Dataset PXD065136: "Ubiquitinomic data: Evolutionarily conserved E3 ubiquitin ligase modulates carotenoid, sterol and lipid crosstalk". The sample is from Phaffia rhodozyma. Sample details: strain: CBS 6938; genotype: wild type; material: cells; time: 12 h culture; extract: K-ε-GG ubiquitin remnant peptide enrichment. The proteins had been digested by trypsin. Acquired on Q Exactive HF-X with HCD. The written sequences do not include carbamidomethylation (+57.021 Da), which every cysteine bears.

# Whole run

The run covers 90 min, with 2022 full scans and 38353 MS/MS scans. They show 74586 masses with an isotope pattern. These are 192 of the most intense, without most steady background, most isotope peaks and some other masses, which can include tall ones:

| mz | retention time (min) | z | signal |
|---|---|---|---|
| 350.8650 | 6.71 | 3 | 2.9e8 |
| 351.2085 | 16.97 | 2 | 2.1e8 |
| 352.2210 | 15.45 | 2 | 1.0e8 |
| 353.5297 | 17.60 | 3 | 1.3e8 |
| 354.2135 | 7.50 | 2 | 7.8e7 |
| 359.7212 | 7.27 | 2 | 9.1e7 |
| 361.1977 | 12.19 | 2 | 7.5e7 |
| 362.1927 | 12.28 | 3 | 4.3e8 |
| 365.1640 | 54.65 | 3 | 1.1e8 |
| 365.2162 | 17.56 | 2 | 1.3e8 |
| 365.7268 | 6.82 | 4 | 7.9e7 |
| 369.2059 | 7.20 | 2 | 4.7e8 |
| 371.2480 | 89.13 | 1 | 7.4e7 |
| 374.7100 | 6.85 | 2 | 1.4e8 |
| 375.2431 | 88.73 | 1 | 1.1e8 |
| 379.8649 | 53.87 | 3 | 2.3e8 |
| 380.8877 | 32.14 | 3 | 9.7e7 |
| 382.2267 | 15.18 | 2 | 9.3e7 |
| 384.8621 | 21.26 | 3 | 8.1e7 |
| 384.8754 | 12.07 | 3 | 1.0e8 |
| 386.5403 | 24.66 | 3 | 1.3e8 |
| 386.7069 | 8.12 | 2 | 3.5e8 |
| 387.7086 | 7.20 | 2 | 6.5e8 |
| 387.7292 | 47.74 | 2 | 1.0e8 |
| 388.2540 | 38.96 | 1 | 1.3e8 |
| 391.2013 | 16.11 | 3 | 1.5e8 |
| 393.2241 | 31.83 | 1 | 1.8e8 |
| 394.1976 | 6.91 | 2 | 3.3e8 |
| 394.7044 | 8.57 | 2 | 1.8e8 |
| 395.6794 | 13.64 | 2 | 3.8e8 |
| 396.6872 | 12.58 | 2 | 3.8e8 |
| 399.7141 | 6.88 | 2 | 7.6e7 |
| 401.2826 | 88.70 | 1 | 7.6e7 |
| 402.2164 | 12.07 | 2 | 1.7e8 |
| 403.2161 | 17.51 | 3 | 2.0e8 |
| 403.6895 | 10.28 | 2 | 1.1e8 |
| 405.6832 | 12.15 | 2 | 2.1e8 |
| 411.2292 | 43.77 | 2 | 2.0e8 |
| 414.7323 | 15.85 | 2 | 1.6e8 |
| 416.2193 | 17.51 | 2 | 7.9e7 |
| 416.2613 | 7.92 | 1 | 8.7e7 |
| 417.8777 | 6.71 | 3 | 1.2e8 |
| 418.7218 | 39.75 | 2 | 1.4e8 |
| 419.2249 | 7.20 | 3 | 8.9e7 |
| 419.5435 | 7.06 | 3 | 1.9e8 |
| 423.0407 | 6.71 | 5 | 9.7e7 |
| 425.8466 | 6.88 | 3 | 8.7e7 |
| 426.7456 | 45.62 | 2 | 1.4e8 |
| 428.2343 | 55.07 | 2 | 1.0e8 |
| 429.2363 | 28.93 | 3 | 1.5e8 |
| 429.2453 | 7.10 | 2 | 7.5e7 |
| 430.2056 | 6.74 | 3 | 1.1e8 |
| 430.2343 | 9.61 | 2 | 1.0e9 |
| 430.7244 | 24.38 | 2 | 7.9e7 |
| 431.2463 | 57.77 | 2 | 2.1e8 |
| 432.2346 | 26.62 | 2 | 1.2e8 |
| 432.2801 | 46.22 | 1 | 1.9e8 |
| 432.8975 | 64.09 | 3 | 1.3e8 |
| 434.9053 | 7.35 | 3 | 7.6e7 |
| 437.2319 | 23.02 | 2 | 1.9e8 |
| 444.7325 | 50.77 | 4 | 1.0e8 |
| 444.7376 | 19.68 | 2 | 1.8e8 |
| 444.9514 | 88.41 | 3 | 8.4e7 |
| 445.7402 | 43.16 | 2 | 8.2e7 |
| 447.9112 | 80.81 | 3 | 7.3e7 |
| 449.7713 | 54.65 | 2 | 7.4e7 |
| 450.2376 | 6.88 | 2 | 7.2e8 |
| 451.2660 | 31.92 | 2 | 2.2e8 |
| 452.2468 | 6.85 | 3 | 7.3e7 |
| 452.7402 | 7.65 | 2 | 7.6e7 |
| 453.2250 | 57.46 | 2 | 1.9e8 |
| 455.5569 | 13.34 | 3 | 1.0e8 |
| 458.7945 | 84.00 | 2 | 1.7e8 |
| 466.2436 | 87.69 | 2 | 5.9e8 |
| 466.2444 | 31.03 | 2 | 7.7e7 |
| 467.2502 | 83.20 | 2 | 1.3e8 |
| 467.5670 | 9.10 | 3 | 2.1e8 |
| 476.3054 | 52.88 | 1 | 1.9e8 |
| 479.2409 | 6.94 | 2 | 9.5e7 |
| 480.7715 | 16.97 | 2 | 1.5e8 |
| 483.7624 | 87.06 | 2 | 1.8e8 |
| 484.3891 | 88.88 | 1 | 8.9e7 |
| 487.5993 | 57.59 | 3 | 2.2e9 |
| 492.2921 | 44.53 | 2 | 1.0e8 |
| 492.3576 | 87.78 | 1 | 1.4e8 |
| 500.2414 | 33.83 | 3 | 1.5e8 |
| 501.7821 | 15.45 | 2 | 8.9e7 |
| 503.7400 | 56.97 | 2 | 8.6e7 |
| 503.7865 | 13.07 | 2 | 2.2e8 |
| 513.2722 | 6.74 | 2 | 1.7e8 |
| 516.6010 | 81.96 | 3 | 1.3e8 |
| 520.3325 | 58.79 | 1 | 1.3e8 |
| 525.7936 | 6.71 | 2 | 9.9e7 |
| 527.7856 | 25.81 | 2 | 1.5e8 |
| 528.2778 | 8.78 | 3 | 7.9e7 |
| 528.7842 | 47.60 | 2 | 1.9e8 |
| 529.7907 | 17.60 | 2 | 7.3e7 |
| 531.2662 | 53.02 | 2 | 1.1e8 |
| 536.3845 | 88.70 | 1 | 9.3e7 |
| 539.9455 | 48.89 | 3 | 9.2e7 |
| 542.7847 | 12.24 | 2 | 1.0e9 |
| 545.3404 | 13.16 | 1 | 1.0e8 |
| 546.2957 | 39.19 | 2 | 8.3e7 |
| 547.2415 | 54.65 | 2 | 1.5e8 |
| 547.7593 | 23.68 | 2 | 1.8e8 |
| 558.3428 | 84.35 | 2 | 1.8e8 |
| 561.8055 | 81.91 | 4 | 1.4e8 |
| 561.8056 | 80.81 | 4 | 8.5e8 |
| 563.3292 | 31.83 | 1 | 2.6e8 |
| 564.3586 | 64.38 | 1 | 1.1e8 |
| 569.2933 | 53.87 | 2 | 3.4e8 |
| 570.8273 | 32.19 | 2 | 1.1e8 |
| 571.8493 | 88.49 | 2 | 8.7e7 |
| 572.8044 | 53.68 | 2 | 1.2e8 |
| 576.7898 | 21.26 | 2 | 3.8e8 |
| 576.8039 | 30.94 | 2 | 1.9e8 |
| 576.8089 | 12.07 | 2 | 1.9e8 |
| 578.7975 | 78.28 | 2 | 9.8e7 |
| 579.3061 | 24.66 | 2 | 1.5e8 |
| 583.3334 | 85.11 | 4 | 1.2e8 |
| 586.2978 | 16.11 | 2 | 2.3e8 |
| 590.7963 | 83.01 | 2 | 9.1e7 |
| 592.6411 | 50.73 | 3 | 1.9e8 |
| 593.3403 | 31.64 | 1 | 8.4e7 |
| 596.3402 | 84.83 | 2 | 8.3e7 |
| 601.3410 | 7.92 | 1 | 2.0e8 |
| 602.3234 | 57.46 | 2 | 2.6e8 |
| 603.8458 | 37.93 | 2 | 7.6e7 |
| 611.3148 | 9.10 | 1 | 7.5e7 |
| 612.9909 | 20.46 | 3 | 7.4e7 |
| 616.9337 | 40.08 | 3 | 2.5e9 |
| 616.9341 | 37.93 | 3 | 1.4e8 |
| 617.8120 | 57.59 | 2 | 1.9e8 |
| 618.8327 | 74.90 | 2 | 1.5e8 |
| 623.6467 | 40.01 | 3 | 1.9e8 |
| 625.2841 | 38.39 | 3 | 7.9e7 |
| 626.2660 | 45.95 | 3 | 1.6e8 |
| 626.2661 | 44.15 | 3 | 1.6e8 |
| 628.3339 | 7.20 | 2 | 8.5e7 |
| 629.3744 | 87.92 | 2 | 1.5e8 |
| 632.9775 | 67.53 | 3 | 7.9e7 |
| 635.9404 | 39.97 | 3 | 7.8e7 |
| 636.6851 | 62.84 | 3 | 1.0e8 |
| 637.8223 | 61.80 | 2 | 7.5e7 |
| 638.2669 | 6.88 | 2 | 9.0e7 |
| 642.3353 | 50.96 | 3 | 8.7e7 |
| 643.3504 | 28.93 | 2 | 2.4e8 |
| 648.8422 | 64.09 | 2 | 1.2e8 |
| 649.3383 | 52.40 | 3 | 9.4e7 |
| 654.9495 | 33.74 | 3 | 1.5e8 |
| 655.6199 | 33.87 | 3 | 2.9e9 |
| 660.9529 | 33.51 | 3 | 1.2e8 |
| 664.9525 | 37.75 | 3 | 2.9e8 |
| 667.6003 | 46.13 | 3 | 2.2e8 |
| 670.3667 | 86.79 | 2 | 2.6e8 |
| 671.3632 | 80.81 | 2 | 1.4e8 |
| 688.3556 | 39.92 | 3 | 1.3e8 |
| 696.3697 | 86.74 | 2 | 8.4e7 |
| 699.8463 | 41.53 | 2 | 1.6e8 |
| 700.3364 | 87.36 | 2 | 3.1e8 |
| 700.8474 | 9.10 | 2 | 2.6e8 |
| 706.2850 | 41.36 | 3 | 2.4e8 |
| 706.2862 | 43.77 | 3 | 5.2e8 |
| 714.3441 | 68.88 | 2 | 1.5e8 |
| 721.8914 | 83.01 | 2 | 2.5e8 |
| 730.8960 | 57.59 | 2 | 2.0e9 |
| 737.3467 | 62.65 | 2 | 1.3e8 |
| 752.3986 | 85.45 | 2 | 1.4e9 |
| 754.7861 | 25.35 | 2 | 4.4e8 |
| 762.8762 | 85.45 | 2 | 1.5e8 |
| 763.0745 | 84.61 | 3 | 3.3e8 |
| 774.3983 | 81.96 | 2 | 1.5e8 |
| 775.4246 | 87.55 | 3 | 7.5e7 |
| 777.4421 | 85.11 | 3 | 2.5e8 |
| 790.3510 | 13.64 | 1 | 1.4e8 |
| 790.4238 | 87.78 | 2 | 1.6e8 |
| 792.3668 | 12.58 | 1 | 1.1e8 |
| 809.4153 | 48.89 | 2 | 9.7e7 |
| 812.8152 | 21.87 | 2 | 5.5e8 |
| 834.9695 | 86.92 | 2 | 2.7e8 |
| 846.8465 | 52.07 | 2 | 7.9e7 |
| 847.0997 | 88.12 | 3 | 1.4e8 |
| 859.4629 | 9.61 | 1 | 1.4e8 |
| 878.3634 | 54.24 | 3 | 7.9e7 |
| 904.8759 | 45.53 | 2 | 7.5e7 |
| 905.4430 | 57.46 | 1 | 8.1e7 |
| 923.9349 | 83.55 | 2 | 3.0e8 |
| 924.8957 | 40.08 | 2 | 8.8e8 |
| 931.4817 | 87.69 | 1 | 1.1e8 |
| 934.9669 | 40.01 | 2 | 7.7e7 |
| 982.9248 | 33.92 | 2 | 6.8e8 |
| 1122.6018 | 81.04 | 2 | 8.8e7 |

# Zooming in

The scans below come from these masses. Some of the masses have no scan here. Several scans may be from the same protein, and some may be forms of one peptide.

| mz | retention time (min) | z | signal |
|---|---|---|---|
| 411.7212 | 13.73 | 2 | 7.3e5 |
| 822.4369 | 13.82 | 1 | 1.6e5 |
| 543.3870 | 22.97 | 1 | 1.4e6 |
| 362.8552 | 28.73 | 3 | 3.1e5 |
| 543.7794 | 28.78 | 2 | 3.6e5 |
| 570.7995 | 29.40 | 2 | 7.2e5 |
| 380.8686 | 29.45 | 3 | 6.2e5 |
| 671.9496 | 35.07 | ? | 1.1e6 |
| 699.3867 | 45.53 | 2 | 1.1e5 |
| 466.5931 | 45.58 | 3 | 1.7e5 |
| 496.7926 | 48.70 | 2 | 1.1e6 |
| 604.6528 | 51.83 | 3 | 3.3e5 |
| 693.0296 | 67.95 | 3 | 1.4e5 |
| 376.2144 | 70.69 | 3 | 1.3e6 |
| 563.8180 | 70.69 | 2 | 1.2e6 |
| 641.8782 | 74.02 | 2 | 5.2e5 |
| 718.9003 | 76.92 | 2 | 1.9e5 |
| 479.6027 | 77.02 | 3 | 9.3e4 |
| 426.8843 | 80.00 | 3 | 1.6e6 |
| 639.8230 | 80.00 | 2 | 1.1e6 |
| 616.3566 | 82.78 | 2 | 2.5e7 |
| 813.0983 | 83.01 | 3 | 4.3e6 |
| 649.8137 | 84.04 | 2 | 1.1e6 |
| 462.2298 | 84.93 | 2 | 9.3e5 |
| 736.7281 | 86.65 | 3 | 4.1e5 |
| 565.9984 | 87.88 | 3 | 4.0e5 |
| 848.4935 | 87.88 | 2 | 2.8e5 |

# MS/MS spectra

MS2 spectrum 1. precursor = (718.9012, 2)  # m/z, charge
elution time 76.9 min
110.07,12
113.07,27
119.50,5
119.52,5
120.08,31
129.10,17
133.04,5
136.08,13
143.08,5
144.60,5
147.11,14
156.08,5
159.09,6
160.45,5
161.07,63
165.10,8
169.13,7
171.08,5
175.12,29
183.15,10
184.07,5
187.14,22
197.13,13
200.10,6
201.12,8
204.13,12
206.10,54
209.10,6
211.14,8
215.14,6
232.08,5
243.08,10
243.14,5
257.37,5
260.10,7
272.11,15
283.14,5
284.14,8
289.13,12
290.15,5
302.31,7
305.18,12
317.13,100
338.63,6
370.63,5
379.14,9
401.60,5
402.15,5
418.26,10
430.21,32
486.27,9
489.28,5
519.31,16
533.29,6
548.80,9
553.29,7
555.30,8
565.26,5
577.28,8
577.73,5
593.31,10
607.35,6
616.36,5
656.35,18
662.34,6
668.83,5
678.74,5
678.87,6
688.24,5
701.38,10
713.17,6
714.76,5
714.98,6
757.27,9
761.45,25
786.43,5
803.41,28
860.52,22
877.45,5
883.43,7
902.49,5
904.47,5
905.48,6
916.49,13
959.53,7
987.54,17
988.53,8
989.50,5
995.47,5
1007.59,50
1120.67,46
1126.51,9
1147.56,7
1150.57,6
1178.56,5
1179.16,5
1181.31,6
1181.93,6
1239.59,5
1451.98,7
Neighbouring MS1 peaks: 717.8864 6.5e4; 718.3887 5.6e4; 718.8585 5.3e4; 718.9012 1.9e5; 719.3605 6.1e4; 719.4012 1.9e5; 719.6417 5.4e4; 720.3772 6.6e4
Fragment ions: y1 +K = 147.11; y2 +G = 204.13; y3 +T = 305.18; y4 +L = 418.26; y5 +T = 519.31; y6 +K(gg) = 761.45; y7 +V = 860.52; y8 +F = 1007.59; y9 +I = 1120.67; b3 +GMQ = 317.13; b4 +I = 430.21; b5 +F = 577.28; y1-H2O = 129.10; y10-NH3 2+ = 616.36; a2 = 161.07; a3 = 289.13; int(FVK(gg)) = 489.28; imm F = 120.08
Assignment: GMQIFVK(gg)TLTGK (prob. 0.99)
Source protein: a variant or close relative of Ubiquitin-40s ribosomal protein s31 fusion protein (A0A0F7SE89, Phaffia rhodozyma)

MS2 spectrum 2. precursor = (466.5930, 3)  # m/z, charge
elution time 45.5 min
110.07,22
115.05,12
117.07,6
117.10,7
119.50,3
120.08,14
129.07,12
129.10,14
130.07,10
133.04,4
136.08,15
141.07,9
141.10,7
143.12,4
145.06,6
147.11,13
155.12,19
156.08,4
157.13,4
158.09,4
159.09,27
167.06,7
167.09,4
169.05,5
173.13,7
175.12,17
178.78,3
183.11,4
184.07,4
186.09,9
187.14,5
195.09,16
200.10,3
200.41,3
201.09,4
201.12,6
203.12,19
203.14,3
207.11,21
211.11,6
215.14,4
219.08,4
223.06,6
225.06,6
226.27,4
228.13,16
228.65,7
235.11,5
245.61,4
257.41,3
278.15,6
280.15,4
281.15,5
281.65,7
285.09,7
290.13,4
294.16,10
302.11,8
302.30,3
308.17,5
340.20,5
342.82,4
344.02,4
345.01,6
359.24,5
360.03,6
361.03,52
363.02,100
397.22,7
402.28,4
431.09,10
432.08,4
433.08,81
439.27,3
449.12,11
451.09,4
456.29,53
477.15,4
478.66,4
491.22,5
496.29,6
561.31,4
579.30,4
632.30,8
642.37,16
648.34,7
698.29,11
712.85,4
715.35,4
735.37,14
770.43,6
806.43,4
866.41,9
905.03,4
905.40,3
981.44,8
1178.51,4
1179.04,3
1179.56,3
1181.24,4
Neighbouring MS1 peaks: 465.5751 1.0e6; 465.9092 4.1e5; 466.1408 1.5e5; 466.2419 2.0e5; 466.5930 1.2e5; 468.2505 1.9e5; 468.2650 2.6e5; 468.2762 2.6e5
Fragment ions: y1 +R = 175.12; y3 +LA = 359.24; y4 +P = 456.29; y4 2+ = 228.65; y5 +W = 642.37; y6 +Q = 770.43; b2 +VQ = 228.13; y1-NH3 = 158.09; y4-NH3 = 439.27; b2-NH3 = 211.11; imm W = 159.09
Assignment: VQASK(gg)QWPLAR (prob. 0.90)
Source protein: N-terminal acetyltransferase (A0A0F7SQ76, Phaffia rhodozyma)

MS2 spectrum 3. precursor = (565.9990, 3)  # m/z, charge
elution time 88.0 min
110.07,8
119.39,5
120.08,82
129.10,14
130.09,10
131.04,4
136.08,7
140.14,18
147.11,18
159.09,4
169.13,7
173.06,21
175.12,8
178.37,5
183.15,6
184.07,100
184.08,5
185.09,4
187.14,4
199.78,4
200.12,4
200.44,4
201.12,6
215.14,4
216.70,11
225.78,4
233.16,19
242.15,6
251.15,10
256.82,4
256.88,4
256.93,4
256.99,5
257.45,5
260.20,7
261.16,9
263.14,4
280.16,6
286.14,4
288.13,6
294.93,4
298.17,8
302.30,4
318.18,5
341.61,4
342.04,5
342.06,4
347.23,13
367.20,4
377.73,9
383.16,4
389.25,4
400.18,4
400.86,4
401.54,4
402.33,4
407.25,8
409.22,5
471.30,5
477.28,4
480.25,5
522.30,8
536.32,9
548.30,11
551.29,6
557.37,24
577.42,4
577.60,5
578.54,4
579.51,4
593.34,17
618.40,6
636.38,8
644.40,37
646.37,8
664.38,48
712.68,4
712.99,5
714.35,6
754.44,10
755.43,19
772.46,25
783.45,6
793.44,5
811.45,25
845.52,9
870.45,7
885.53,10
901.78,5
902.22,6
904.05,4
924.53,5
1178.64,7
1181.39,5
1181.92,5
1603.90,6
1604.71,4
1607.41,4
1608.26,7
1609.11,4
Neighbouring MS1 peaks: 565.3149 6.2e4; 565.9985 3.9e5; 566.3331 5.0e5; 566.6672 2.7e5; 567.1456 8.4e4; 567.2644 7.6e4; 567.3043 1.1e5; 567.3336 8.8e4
Fragment ions: y1 +K = 147.11; y2 +L = 260.20; y3 +S = 347.23; y5 +PL = 557.37; y6 +S = 644.40; y7 +Q = 772.46; y8 +L = 885.53; b2 +LH = 251.15; b4 +SA = 409.22; b5 +L = 522.30; b6 +A = 593.34; b7 +A = 664.38; b8 +F = 811.45; b9 +L = 924.53; y1-H2O = 129.10; y1-NH3 = 130.09; y7-H2O = 754.44; y7-NH3 = 755.43; y7-H2O 2+ = 377.73; b7-H2O = 646.37; b8-H2O = 793.44; a7 = 636.38; a8 = 783.45; int(SP) = 185.09; int(LS) = 201.12; int(FL-CO) = 233.16; int(LQ) = 242.15; int(FL) = 261.16; int(SPL-H2O) = 280.16; int(SPL) = 298.17; imm H = 110.07; imm F = 120.08
Assignment: LHSALAAFLQSPLSLK (prob. 0.99)
Source protein: 3'-5' exonuclease (A0A0F7SN75, Phaffia rhodozyma)

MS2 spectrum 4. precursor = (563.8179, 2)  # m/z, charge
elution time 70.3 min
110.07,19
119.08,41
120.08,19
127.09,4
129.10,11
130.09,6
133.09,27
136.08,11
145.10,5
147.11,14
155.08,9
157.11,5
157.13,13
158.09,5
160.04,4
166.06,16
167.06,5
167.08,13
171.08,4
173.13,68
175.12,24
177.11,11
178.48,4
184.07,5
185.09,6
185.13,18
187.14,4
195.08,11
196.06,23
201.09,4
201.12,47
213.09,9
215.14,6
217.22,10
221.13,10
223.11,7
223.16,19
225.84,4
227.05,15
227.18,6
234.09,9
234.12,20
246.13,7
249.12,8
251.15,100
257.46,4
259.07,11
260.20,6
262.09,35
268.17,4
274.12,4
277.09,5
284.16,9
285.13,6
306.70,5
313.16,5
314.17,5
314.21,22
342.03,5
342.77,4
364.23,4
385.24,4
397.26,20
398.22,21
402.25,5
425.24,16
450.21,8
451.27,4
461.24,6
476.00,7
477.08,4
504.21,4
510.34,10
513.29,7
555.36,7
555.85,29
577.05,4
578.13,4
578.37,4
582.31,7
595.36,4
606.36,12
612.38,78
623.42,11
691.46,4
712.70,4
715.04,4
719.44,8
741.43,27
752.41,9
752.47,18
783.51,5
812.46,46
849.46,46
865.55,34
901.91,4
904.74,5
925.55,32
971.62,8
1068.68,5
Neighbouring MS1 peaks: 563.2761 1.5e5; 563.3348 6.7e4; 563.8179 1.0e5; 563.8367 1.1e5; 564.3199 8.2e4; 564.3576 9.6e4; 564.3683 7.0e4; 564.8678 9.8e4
Fragment ions: y1 +K = 147.11; y2 +L = 260.20; y3 +H = 397.26; y4 +L = 510.34; y5 +L = 623.42; y6 +E = 752.47; y7 +L = 865.55; y8 2+ +C = 513.29; b2 +TC = 262.09; b4 +LE = 504.21; y1-H2O = 129.10; y1-NH3 = 130.09; a2 = 234.09; imm H = 110.07
Assignment: TCLELLHLK (prob. 0.90)
Source protein: 3'-5' exonuclease (A0A0F7SN75, Phaffia rhodozyma)
Probable second peptide in the scan: SILAEPLQVR, 2+, precursor 563.33. Ions: y1 = 175.12; b2 = 201.12; b3 = 314.21; b4 = 385.24; y3 = 402.25; y5 = 612.38; y6 = 741.43; y7 = 812.46; y8 = 925.55

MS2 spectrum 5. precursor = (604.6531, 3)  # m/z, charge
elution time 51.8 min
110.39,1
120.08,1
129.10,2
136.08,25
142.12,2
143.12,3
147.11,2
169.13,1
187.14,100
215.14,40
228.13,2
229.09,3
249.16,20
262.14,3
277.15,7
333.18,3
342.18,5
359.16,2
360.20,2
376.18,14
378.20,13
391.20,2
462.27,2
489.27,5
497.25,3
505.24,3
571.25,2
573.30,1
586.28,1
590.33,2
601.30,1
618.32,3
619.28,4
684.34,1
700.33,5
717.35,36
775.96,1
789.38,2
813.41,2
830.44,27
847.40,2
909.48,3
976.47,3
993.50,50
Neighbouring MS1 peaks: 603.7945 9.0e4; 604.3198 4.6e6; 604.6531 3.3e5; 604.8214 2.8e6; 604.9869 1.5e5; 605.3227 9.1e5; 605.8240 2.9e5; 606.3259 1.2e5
Fragment ions: y3 +GQR = 360.20; y6 +GSD = 619.28; y8 +AV = 789.38; b9 = 909.48; y7-H2O = 700.33
Assignment: SRPLPVDSGLAVGSDGQR picked at isotope +1 (prob. 0.60)
Source protein: 3'-5' exonuclease (A0A0F7SN75, Phaffia rhodozyma), if the peptide is right

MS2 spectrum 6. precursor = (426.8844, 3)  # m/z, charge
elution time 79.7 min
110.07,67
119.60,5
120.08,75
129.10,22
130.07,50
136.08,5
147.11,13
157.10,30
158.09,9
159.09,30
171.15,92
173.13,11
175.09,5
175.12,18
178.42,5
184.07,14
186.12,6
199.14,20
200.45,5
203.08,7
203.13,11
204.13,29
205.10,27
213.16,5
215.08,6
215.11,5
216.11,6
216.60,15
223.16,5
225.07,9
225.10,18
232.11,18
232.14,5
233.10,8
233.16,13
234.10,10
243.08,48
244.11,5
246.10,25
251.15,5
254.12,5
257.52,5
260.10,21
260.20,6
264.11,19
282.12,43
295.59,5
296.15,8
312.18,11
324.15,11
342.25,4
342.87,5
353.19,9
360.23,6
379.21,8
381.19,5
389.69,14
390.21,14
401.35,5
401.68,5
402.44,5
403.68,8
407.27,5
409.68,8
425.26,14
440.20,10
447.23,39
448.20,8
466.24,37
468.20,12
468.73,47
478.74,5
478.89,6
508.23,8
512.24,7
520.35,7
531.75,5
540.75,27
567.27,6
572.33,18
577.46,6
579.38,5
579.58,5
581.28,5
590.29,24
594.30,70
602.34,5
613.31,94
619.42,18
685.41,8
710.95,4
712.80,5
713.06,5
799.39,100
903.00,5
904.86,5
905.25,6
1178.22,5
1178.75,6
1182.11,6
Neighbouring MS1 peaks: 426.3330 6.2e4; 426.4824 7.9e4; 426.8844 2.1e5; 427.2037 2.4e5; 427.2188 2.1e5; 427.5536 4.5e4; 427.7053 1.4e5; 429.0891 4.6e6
Fragment ions: y1 +R = 175.12; y2 +G = 232.14; y3 +F = 379.21; y4 +S = 466.24; y5 +F = 613.31; y6 +W = 799.39; y7 2+ +H = 468.73; y8 2+ +S = 512.24; y9 2+ +G = 540.75; y10 2+ +V = 590.29; b2 +VV = 199.14; y1-NH3 = 158.09; y2-NH3 = 215.11; y9-H2O 2+ = 531.75; y10-H2O 2+ = 581.28; a2 = 171.15; int(VG-CO) = 129.10; int(VG) = 157.10; int(SH) = 225.10; int(GSH-H2O) = 264.11; int(GSH) = 282.12; int(HW-CO) = 296.15; int(HW) = 324.15; int(VGSH) = 381.19; int(GSHW) = 468.20; imm H = 110.07; imm F = 120.08; imm W = 159.09
Assignment: VVGSHWFSFGR (prob. 0.99)
Source protein: 3'-5' exonuclease (A0A0F7SN75, Phaffia rhodozyma)

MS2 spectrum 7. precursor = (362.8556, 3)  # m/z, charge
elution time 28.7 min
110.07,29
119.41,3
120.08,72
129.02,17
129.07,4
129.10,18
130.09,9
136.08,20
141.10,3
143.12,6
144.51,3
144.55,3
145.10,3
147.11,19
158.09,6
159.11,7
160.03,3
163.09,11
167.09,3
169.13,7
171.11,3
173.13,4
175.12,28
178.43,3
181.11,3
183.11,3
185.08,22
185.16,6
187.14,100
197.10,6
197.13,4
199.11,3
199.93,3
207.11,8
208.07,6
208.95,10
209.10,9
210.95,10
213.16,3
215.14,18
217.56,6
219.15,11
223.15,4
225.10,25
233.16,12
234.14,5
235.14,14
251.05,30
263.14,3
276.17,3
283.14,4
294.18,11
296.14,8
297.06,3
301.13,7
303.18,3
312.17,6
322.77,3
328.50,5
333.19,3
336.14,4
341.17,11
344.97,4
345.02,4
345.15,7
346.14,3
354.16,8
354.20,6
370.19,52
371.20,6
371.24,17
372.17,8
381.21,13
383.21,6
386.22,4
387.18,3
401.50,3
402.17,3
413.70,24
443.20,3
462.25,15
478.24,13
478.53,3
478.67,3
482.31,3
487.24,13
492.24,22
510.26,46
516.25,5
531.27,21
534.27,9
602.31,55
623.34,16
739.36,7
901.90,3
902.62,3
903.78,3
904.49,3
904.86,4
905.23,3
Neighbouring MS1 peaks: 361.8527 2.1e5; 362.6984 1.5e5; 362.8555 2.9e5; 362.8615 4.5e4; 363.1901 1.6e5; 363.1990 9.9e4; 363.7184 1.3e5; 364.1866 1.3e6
Fragment ions: y1 +R = 175.12; y3 +PV = 371.24; y4 +C = 531.27; y5 +A = 602.31; y6 +H = 739.36; y6 2+ = 370.19; y7 2+ +S = 413.70; y8 2+ +F = 487.24; y1-NH3 = 158.09; a2 = 233.16; int(SHA) = 296.14; int(FSH-H2O) = 354.16; int(FSH) = 372.17; int(FSHA) = 443.20; imm H = 110.07; imm F = 120.08
Assignment: LFSHACPVR (prob. 0.99)
Source protein: 3'-5' exonuclease (A0A0F7SN75, Phaffia rhodozyma)

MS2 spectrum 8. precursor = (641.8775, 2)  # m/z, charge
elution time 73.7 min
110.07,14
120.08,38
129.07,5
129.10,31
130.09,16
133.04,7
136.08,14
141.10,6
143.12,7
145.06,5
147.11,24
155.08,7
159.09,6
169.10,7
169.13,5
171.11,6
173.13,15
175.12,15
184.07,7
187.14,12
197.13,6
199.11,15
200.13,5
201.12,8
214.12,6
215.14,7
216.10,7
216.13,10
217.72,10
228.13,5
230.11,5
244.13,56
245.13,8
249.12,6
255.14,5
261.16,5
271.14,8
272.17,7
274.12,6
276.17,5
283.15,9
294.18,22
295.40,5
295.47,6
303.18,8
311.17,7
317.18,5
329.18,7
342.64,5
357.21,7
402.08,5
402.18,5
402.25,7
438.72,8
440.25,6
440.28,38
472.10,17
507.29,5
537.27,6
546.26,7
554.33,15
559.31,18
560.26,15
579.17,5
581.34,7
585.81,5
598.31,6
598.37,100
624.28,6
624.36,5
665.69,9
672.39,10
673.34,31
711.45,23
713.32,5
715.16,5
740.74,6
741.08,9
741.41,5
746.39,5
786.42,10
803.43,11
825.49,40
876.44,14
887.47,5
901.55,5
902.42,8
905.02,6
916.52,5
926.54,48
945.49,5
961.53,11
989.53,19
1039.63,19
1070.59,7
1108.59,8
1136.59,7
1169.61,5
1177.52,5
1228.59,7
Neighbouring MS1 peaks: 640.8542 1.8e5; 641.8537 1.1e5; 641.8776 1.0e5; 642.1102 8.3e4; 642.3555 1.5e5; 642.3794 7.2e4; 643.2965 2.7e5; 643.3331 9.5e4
Fragment ions: y1 +R = 175.12; y2 +Q = 303.18; y3 +V = 402.25; y5 +PV = 598.37; y6 +L = 711.45; y7 +N = 825.49; y8 +T = 926.54; y9 +L = 1039.63; b2 +SG = 145.06; b3 +V = 244.13; b4 +L = 357.21; y5-NH3 = 581.34; b5-H2O = 440.25; a3 = 216.13; int(LTN-H2O) = 311.17; int(LTN) = 329.18
Assignment: SGVLTNLPVVQR (prob. 0.99)
Source protein: 3'-5' exonuclease (A0A0F7SN75, Phaffia rhodozyma)

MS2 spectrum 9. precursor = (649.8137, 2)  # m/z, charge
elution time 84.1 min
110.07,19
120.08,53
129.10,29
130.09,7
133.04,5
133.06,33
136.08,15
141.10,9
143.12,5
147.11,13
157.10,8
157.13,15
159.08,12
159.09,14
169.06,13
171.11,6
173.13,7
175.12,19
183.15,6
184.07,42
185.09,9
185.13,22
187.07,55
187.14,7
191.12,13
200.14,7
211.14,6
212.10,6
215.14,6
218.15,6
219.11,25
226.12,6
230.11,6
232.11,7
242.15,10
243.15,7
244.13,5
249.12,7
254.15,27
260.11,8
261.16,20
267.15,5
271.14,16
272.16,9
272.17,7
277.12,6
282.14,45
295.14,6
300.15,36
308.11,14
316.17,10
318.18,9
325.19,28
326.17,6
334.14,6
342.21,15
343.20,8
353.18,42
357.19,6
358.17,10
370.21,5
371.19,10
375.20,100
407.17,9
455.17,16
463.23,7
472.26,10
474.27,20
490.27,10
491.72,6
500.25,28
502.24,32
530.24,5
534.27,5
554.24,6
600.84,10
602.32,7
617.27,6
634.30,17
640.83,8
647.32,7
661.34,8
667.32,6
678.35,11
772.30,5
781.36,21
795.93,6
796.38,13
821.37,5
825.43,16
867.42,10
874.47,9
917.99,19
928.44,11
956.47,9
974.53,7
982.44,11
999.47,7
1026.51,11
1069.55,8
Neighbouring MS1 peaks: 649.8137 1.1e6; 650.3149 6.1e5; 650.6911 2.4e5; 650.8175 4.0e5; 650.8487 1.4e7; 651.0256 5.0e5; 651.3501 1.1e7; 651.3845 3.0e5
Fragment ions: y1 +N = 133.06; y2 +K(gg) = 375.20; y3 +V = 474.27; y4 +C = 634.30; y5 +F = 781.36; y6 +F = 928.44; y7 +A = 999.47; b2 +EG = 187.07; b3 +L = 300.15; b4 +A = 371.19; y2-H2O = 357.19; y2-NH3 = 358.17; y4-NH3 = 617.27; y7-NH3 = 982.44; y7-NH3 2+ = 491.72; b2-H2O = 169.06; b3-H2O = 282.14; b4-H2O = 353.18; b6-H2O = 647.32; a2 = 159.08; a3 = 272.16; a4 = 343.20; int(GLA) = 242.15; int(FCV) = 407.17; int(FFC) = 455.17; int(CVK(gg)) = 502.24; int(FFCV) = 554.24; imm F = 120.08; imm C(cam) = 133.04
Assignment: EGLAFFCVK(gg)N (prob. 0.99)
Source protein: 3'-5' exonuclease (A0A0F7SN75, Phaffia rhodozyma)

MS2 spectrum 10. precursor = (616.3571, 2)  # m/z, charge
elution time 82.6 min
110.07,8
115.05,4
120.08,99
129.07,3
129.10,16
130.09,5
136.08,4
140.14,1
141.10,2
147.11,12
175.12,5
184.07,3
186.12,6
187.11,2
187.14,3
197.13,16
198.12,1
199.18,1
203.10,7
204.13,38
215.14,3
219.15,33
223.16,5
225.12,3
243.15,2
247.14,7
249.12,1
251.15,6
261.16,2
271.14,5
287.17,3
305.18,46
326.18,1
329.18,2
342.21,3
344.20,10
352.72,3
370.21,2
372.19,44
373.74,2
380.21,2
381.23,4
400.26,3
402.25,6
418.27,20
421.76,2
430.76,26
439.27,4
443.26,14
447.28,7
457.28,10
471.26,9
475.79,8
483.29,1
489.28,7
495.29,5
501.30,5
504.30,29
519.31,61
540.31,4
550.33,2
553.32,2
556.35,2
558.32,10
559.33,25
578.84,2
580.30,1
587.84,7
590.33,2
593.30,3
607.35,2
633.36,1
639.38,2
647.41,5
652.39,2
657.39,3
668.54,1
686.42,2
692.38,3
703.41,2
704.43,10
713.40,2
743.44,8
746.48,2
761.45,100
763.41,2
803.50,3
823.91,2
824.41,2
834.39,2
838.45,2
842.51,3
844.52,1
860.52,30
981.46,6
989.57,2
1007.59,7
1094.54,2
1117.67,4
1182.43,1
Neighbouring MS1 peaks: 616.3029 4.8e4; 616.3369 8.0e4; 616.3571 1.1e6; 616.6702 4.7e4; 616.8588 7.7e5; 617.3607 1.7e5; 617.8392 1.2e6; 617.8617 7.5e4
Compared with scan 1, this peptide measures about 205.09 Da lighter. Shared peaks include that scan's y1, y2, y3, y4, y5, y6, y7 and y8. Moved by the same mass: that scan's b4 to 225.12 (b2 here), b5 to 372.19 (b3 here).
Fragment ions: y1 +K = 147.11; y2 +G = 204.13; y3 +T = 305.18; y4 +L = 418.27; y5 +T = 519.31; y6 +K(gg) = 761.45; y6 2+ = 381.23; y7 +V = 860.52; y7 2+ = 430.76; y8 +F = 1007.59; y8 2+ = 504.30; b2 +(pyro)-QI = 225.12; b3 +F = 372.19; b4 +V = 471.26; b5 +K(gg) = 713.40; y1-H2O = 129.10; y1-NH3 = 130.09; y2-H2O = 186.12; y2-NH3 = 187.11; y3-H2O = 287.17; y4-H2O = 400.26; y5-H2O = 501.30; y6-H2O = 743.44; y7-H2O = 842.51; y7-H2O 2+ = 421.76; y8-H2O = 989.57; y8-H2O 2+ = 495.29; a2 = 197.13; a3 = 344.20; a4 = 443.26; parent-H2O 2+ = 607.35; int(TL-CO) = 187.14; int(TL) = 215.14; int(FV-CO) = 219.15; int(FV) = 247.14; int(IF) = 261.16; int(VK(gg)) = 342.21; int(K(gg)TL-H2O) = 439.27; int(K(gg)TL) = 457.28; int(FVK(gg)) = 489.28; int(VK(gg)TL) = 556.35; int(K(gg)TLT) = 558.32; int(FVK(gg)T) = 590.33; imm F = 120.08
Assignment: (pyro)-QIFVK(gg)TLTGK (prob. 0.99)
Source protein: Ubiquitin-40s ribosomal protein s31 fusion protein (A0A0F7SE89, Phaffia rhodozyma)

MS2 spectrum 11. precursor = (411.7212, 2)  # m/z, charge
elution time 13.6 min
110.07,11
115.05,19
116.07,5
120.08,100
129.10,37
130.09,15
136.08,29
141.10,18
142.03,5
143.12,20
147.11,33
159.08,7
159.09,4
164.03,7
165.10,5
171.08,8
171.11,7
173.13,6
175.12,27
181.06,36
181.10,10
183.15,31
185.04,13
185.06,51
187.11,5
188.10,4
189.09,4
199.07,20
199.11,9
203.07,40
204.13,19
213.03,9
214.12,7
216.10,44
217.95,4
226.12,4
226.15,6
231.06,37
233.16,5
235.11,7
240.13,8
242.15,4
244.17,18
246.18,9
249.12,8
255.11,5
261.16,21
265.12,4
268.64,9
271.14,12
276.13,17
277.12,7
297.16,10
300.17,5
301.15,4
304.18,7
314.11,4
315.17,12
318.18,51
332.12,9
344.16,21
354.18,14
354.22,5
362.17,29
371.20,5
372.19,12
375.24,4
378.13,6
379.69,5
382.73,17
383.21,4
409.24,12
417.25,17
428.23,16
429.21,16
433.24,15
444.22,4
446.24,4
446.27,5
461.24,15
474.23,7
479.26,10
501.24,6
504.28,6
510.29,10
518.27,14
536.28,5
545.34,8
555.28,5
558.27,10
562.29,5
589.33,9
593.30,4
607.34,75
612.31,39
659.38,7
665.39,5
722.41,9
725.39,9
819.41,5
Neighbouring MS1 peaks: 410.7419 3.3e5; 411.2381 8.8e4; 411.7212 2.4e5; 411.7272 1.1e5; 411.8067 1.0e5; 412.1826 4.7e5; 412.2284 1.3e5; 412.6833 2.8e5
Fragment ions: y1 +K = 147.11; y2 +V = 246.18; y3 +Y = 409.24; y4 +T = 510.29; y5 +P = 607.34; y5 2+ = 304.18; b2 +SQ = 216.10; y1-H2O = 129.10; y1-NH3 = 130.09; y5-H2O = 589.33; b2-NH3 = 199.07; a2 = 188.10; imm Y = 136.08
Assignment: SQPTYVK (prob. 0.85)
Source protein: N-terminal acetyltransferase (A0A0F7SQ76, Phaffia rhodozyma)

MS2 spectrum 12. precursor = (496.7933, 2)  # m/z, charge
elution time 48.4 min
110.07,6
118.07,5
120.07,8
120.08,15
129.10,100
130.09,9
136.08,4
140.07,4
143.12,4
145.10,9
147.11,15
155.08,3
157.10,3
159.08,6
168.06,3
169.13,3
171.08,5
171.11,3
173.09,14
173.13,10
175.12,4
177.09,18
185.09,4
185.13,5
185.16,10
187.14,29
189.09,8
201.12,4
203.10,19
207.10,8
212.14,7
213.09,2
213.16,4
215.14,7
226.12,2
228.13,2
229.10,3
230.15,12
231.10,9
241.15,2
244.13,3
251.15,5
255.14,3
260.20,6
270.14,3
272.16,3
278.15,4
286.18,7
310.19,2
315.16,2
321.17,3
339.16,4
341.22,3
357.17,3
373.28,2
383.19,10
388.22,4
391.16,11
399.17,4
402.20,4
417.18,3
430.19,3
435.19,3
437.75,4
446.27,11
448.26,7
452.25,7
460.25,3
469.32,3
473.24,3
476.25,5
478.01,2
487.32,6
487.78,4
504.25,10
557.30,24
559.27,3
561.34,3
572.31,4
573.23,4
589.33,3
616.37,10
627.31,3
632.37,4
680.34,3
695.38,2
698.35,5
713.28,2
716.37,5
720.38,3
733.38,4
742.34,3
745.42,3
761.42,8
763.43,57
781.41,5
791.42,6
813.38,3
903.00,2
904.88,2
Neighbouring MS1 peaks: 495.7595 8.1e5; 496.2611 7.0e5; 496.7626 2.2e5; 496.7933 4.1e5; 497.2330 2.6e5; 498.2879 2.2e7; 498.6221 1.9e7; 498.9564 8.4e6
Fragment ions: y1 +K = 147.11; y2 +L = 260.20; y3 +L = 373.28; y4 +N = 487.32; y5 +E = 616.37; y6 +F = 763.43; y7 2+ +K = 446.27; b2 +TK = 230.15; b6 = 733.38; y1-H2O = 129.10; y1-NH3 = 130.09; y6-H2O = 745.42; y7-NH3 2+ = 437.75; b2-H2O = 212.14; b6-NH3 = 716.37; parent-H2O 2+ = 487.78; int(NLL) = 341.22; int(ENL) = 357.17; int(FEN) = 391.16; int(FENL) = 504.25; imm F = 120.08
Assignment: TKFENLLK (prob. 0.99)
Source protein: 3'-5' exonuclease (A0A0F7SN75, Phaffia rhodozyma)

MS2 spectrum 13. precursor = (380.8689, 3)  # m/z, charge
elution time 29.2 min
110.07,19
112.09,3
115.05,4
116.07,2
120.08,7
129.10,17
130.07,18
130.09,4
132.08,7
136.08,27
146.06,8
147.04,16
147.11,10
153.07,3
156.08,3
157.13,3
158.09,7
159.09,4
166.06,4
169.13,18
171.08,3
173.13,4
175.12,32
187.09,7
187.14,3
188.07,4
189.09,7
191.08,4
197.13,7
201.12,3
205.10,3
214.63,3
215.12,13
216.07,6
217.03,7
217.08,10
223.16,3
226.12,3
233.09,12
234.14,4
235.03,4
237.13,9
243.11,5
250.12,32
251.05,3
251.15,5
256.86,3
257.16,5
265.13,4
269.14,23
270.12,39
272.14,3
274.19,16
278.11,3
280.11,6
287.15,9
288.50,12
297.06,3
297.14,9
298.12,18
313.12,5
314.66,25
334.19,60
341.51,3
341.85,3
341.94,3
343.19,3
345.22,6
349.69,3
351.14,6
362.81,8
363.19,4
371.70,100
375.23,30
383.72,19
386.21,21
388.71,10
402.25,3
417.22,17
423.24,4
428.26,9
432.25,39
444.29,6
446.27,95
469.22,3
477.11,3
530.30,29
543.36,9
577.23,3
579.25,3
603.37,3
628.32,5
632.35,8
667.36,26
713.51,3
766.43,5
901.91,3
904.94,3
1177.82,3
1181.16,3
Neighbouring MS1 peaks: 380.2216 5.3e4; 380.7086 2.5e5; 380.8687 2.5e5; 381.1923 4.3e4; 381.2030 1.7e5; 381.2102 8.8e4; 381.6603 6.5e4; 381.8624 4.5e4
Fragment ions: y1 +R = 175.12; y3 +QN = 417.22; y4 +L = 530.30; y5 +H = 667.36; y5 2+ = 334.19; y6 +V = 766.43; y6 2+ = 383.72; y7 2+ +P = 432.25; y7 3+ = 288.50; b2 +NY = 278.11; y1-NH3 = 158.09; y2-NH3 = 272.14; a2 = 250.12; imm H = 110.07; imm R-NH3 = 112.09; imm Y = 136.08
Assignment: NYPVHLQNR (prob. 0.99)
Source protein: N-terminal acetyltransferase (A0A0F7SQ76, Phaffia rhodozyma)

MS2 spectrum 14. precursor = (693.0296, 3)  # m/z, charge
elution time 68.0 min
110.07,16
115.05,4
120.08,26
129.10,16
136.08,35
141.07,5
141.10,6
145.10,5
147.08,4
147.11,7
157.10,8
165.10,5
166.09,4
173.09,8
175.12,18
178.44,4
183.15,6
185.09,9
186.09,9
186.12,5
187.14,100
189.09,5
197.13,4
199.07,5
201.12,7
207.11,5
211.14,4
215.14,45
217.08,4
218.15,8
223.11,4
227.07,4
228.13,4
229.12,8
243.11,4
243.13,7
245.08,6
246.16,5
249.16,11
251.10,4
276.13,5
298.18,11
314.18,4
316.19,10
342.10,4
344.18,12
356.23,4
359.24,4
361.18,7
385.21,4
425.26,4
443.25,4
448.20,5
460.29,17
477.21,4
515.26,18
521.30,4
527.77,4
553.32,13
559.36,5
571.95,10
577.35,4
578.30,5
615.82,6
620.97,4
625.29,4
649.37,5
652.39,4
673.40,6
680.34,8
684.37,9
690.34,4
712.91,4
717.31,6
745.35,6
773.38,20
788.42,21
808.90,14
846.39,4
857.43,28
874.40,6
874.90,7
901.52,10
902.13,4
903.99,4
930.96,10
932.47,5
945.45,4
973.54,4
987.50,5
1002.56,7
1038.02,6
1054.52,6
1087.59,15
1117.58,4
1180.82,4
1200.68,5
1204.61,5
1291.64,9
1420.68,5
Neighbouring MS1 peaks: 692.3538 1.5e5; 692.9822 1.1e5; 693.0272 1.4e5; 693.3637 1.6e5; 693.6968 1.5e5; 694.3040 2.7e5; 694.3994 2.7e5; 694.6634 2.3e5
Fragment ions: y1 +K = 147.11; y2 +A = 218.15; y3 +K(gg) = 460.29; y4 +V = 559.36; y5 +N = 673.40; y6 +D = 788.42; y8 +TI = 1002.56; y9 +D = 1117.58; y10 +S = 1204.61; y11 +S = 1291.64; y12 +E = 1420.68; b2 +TI = 215.14; b3 +T = 316.19; y1-H2O = 129.10; y2-NH3 = 201.12; b2-H2O = 197.13; b3-H2O = 298.18; a2 = 187.14; int(TLE) = 344.18; int(TLEV) = 443.25
Assignment: TITLEVESSDTIDNVK(gg)AK (prob. 0.99)
Source protein: Ubiquitin-40s ribosomal protein s31 fusion protein (A0A0F7SE89, Phaffia rhodozyma)

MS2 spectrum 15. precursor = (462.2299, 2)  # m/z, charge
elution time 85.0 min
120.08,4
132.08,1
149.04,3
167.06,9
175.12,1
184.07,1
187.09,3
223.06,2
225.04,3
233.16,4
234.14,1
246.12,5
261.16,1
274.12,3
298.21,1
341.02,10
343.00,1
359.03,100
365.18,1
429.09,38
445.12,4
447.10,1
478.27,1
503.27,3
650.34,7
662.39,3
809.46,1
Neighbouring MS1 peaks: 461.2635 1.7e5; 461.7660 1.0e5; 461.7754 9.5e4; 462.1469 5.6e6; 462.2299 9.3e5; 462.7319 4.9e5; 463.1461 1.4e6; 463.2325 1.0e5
Fragment ions: y1 +R = 175.12; y4 +AAW = 503.27; y5 +F = 650.34; b2 +SW = 274.12; a2 = 246.12; imm F = 120.08
Assignment: SWFAAWR (prob. 0.85)
Source protein: Peptidase M48 (A0A0F7SFY1, Phaffia rhodozyma)
Probable second peptide in the scan: LFALLMSK, 2+, precursor 461.78. Ions: y2 = 234.14; b2 = 261.16; y3 = 365.18; y4 = 478.27; y6 = 662.39; y7 = 809.46

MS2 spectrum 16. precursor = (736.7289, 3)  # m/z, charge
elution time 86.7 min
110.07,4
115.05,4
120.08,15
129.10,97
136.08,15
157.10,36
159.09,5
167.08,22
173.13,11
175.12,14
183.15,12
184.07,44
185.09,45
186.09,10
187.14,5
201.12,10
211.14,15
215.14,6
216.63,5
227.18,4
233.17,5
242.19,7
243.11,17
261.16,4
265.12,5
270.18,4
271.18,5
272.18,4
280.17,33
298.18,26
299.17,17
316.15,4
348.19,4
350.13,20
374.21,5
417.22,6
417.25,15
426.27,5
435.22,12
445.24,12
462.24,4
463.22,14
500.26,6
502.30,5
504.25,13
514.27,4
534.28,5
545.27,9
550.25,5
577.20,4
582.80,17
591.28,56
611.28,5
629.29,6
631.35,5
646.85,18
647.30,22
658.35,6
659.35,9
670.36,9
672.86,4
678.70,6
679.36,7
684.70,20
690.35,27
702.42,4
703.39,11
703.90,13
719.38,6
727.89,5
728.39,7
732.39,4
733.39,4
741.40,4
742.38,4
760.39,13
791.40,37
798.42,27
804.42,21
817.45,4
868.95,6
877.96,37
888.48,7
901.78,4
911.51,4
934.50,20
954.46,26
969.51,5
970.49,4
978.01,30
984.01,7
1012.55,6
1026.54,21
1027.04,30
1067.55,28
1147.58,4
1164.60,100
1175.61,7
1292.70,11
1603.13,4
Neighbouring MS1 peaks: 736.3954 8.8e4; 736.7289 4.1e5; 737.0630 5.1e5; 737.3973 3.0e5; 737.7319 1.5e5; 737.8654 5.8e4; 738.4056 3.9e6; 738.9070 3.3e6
Fragment ions: y1 +R = 175.12; y3 +QN = 417.22; y4 +S = 504.25; y5 +S = 591.28; y6 +V = 690.35; y7 +T = 791.40; y8 +Y = 954.46; y9 +L = 1067.55; y9 2+ = 534.28; y10 +P = 1164.60; y10 2+ = 582.80; y11 +K = 1292.70; y11 2+ = 646.85; y12 2+ +I = 703.39; y14 2+ +SD = 804.42; y15 2+ +F = 877.96; y16 2+ +L = 934.50; y17 2+ +S = 978.01; y18 2+ +P = 1026.54; y18 3+ = 684.70; b2 +GV = 157.10; y15-H2O 2+ = 868.95; y17-NH3 2+ = 969.51; b7-H2O = 670.36; a2 = 129.10; int(PS-H2O) = 167.08; int(SL-CO) = 173.13; int(PL-CO) = 183.15; int(PS) = 185.09; int(SL) = 201.12; int(PL) = 211.14; int(LF-CO) = 233.17; int(IK) = 242.19; int(QN) = 243.11; int(LF) = 261.16; int(YT) = 265.12; int(PSL-H2O) = 280.17; int(PSL) = 298.18; int(SDI) = 316.15; int(SLF) = 348.19; int(FSD) = 350.13; int(PLY) = 374.21; int(SLFS) = 435.22; int(PSLF) = 445.24; int(LFSD) = 463.22; int(KPLY) = 502.30; int(PSLFSD) = 647.30; imm F = 120.08; imm Y = 136.08; y12 2+ isotope = 703.90; y18 2+ isotope = 1027.04
Assignment: GVPSLFSDIKPLYTVSSQNR (prob. 0.99)
Source protein: N-terminal acetyltransferase (A0A0F7SQ76, Phaffia rhodozyma)

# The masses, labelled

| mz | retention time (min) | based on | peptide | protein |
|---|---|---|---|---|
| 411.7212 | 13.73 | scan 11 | SQPTYVK | N-terminal acetyltransferase (A0A0F7SQ76) |
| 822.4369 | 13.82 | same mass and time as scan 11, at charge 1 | SQPTYVK | N-terminal acetyltransferase (A0A0F7SQ76) |
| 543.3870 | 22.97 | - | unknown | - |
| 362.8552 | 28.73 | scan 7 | LFSHACPVR | 3'-5' exonuclease (A0A0F7SN75) |
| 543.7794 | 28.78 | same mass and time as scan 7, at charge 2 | LFSHACPVR | 3'-5' exonuclease (A0A0F7SN75) |
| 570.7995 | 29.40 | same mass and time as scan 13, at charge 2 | NYPVHLQNR | N-terminal acetyltransferase (A0A0F7SQ76) |
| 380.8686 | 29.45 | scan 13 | NYPVHLQNR | N-terminal acetyltransferase (A0A0F7SQ76) |
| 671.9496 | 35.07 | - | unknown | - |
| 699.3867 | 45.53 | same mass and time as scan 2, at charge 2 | VQASK(gg)QWPLAR | N-terminal acetyltransferase (A0A0F7SQ76) |
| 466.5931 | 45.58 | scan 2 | VQASK(gg)QWPLAR | N-terminal acetyltransferase (A0A0F7SQ76) |
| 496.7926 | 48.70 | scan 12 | TKFENLLK | 3'-5' exonuclease (A0A0F7SN75) |
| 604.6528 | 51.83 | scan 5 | SRPLPVDSGLAVGSDGQR picked at isotope +1 (uncertain) | 3'-5' exonuclease (A0A0F7SN75), if the peptide is right |
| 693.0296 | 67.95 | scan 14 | TITLEVESSDTIDNVK(gg)AK | Ubiquitin-40s ribosomal protein s31 fusion protein (A0A0F7SE89) |
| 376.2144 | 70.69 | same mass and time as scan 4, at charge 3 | TCLELLHLK | 3'-5' exonuclease (A0A0F7SN75) |
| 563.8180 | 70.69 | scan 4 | TCLELLHLK | 3'-5' exonuclease (A0A0F7SN75) |
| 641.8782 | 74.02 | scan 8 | SGVLTNLPVVQR | 3'-5' exonuclease (A0A0F7SN75) |
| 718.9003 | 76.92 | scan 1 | GMQIFVK(gg)TLTGK | a variant or close relative of Ubiquitin-40s ribosomal protein s31 fusion protein (A0A0F7SE89) |
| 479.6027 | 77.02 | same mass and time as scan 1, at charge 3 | GMQIFVK(gg)TLTGK | a variant or close relative of Ubiquitin-40s ribosomal protein s31 fusion protein (A0A0F7SE89) |
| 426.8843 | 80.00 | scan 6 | VVGSHWFSFGR | 3'-5' exonuclease (A0A0F7SN75) |
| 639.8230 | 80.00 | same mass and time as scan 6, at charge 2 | VVGSHWFSFGR | 3'-5' exonuclease (A0A0F7SN75) |
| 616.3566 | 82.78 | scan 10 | (pyro)-QIFVK(gg)TLTGK | Ubiquitin-40s ribosomal protein s31 fusion protein (A0A0F7SE89) |
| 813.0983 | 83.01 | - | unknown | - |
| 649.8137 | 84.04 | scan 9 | EGLAFFCVK(gg)N | 3'-5' exonuclease (A0A0F7SN75) |
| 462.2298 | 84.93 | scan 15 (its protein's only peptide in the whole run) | SWFAAWR | Peptidase M48 (A0A0F7SFY1) (rests on one peptide) |
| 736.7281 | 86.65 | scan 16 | GVPSLFSDIKPLYTVSSQNR | N-terminal acetyltransferase (A0A0F7SQ76) |
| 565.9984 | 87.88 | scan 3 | LHSALAAFLQSPLSLK | 3'-5' exonuclease (A0A0F7SN75) |
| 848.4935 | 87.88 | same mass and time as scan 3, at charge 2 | LHSALAAFLQSPLSLK | 3'-5' exonuclease (A0A0F7SN75) |

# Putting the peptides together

- Scans 1, 10 and 14: 3 peptides of Ubiquitin-40s ribosomal protein s31 fusion protein (A0A0F7SE89, Phaffia rhodozyma) or of its close relatives.
- Scans 2, 11, 13 and 16: 4 peptides of N-terminal acetyltransferase (A0A0F7SQ76, Phaffia rhodozyma). These scans cover residues 142-150, 342-361, 582-588 and 852-862 of its 893 residues.
- Scans 3, 4, 6, 7, 8, 9 and 12: 7 peptides of 3'-5' exonuclease (A0A0F7SN75, Phaffia rhodozyma). These scans cover residues 126-146, 154-169, 444-452, 523-533, 627-634 and 671-680 of its 680 residues. Scan 5 may belong here too.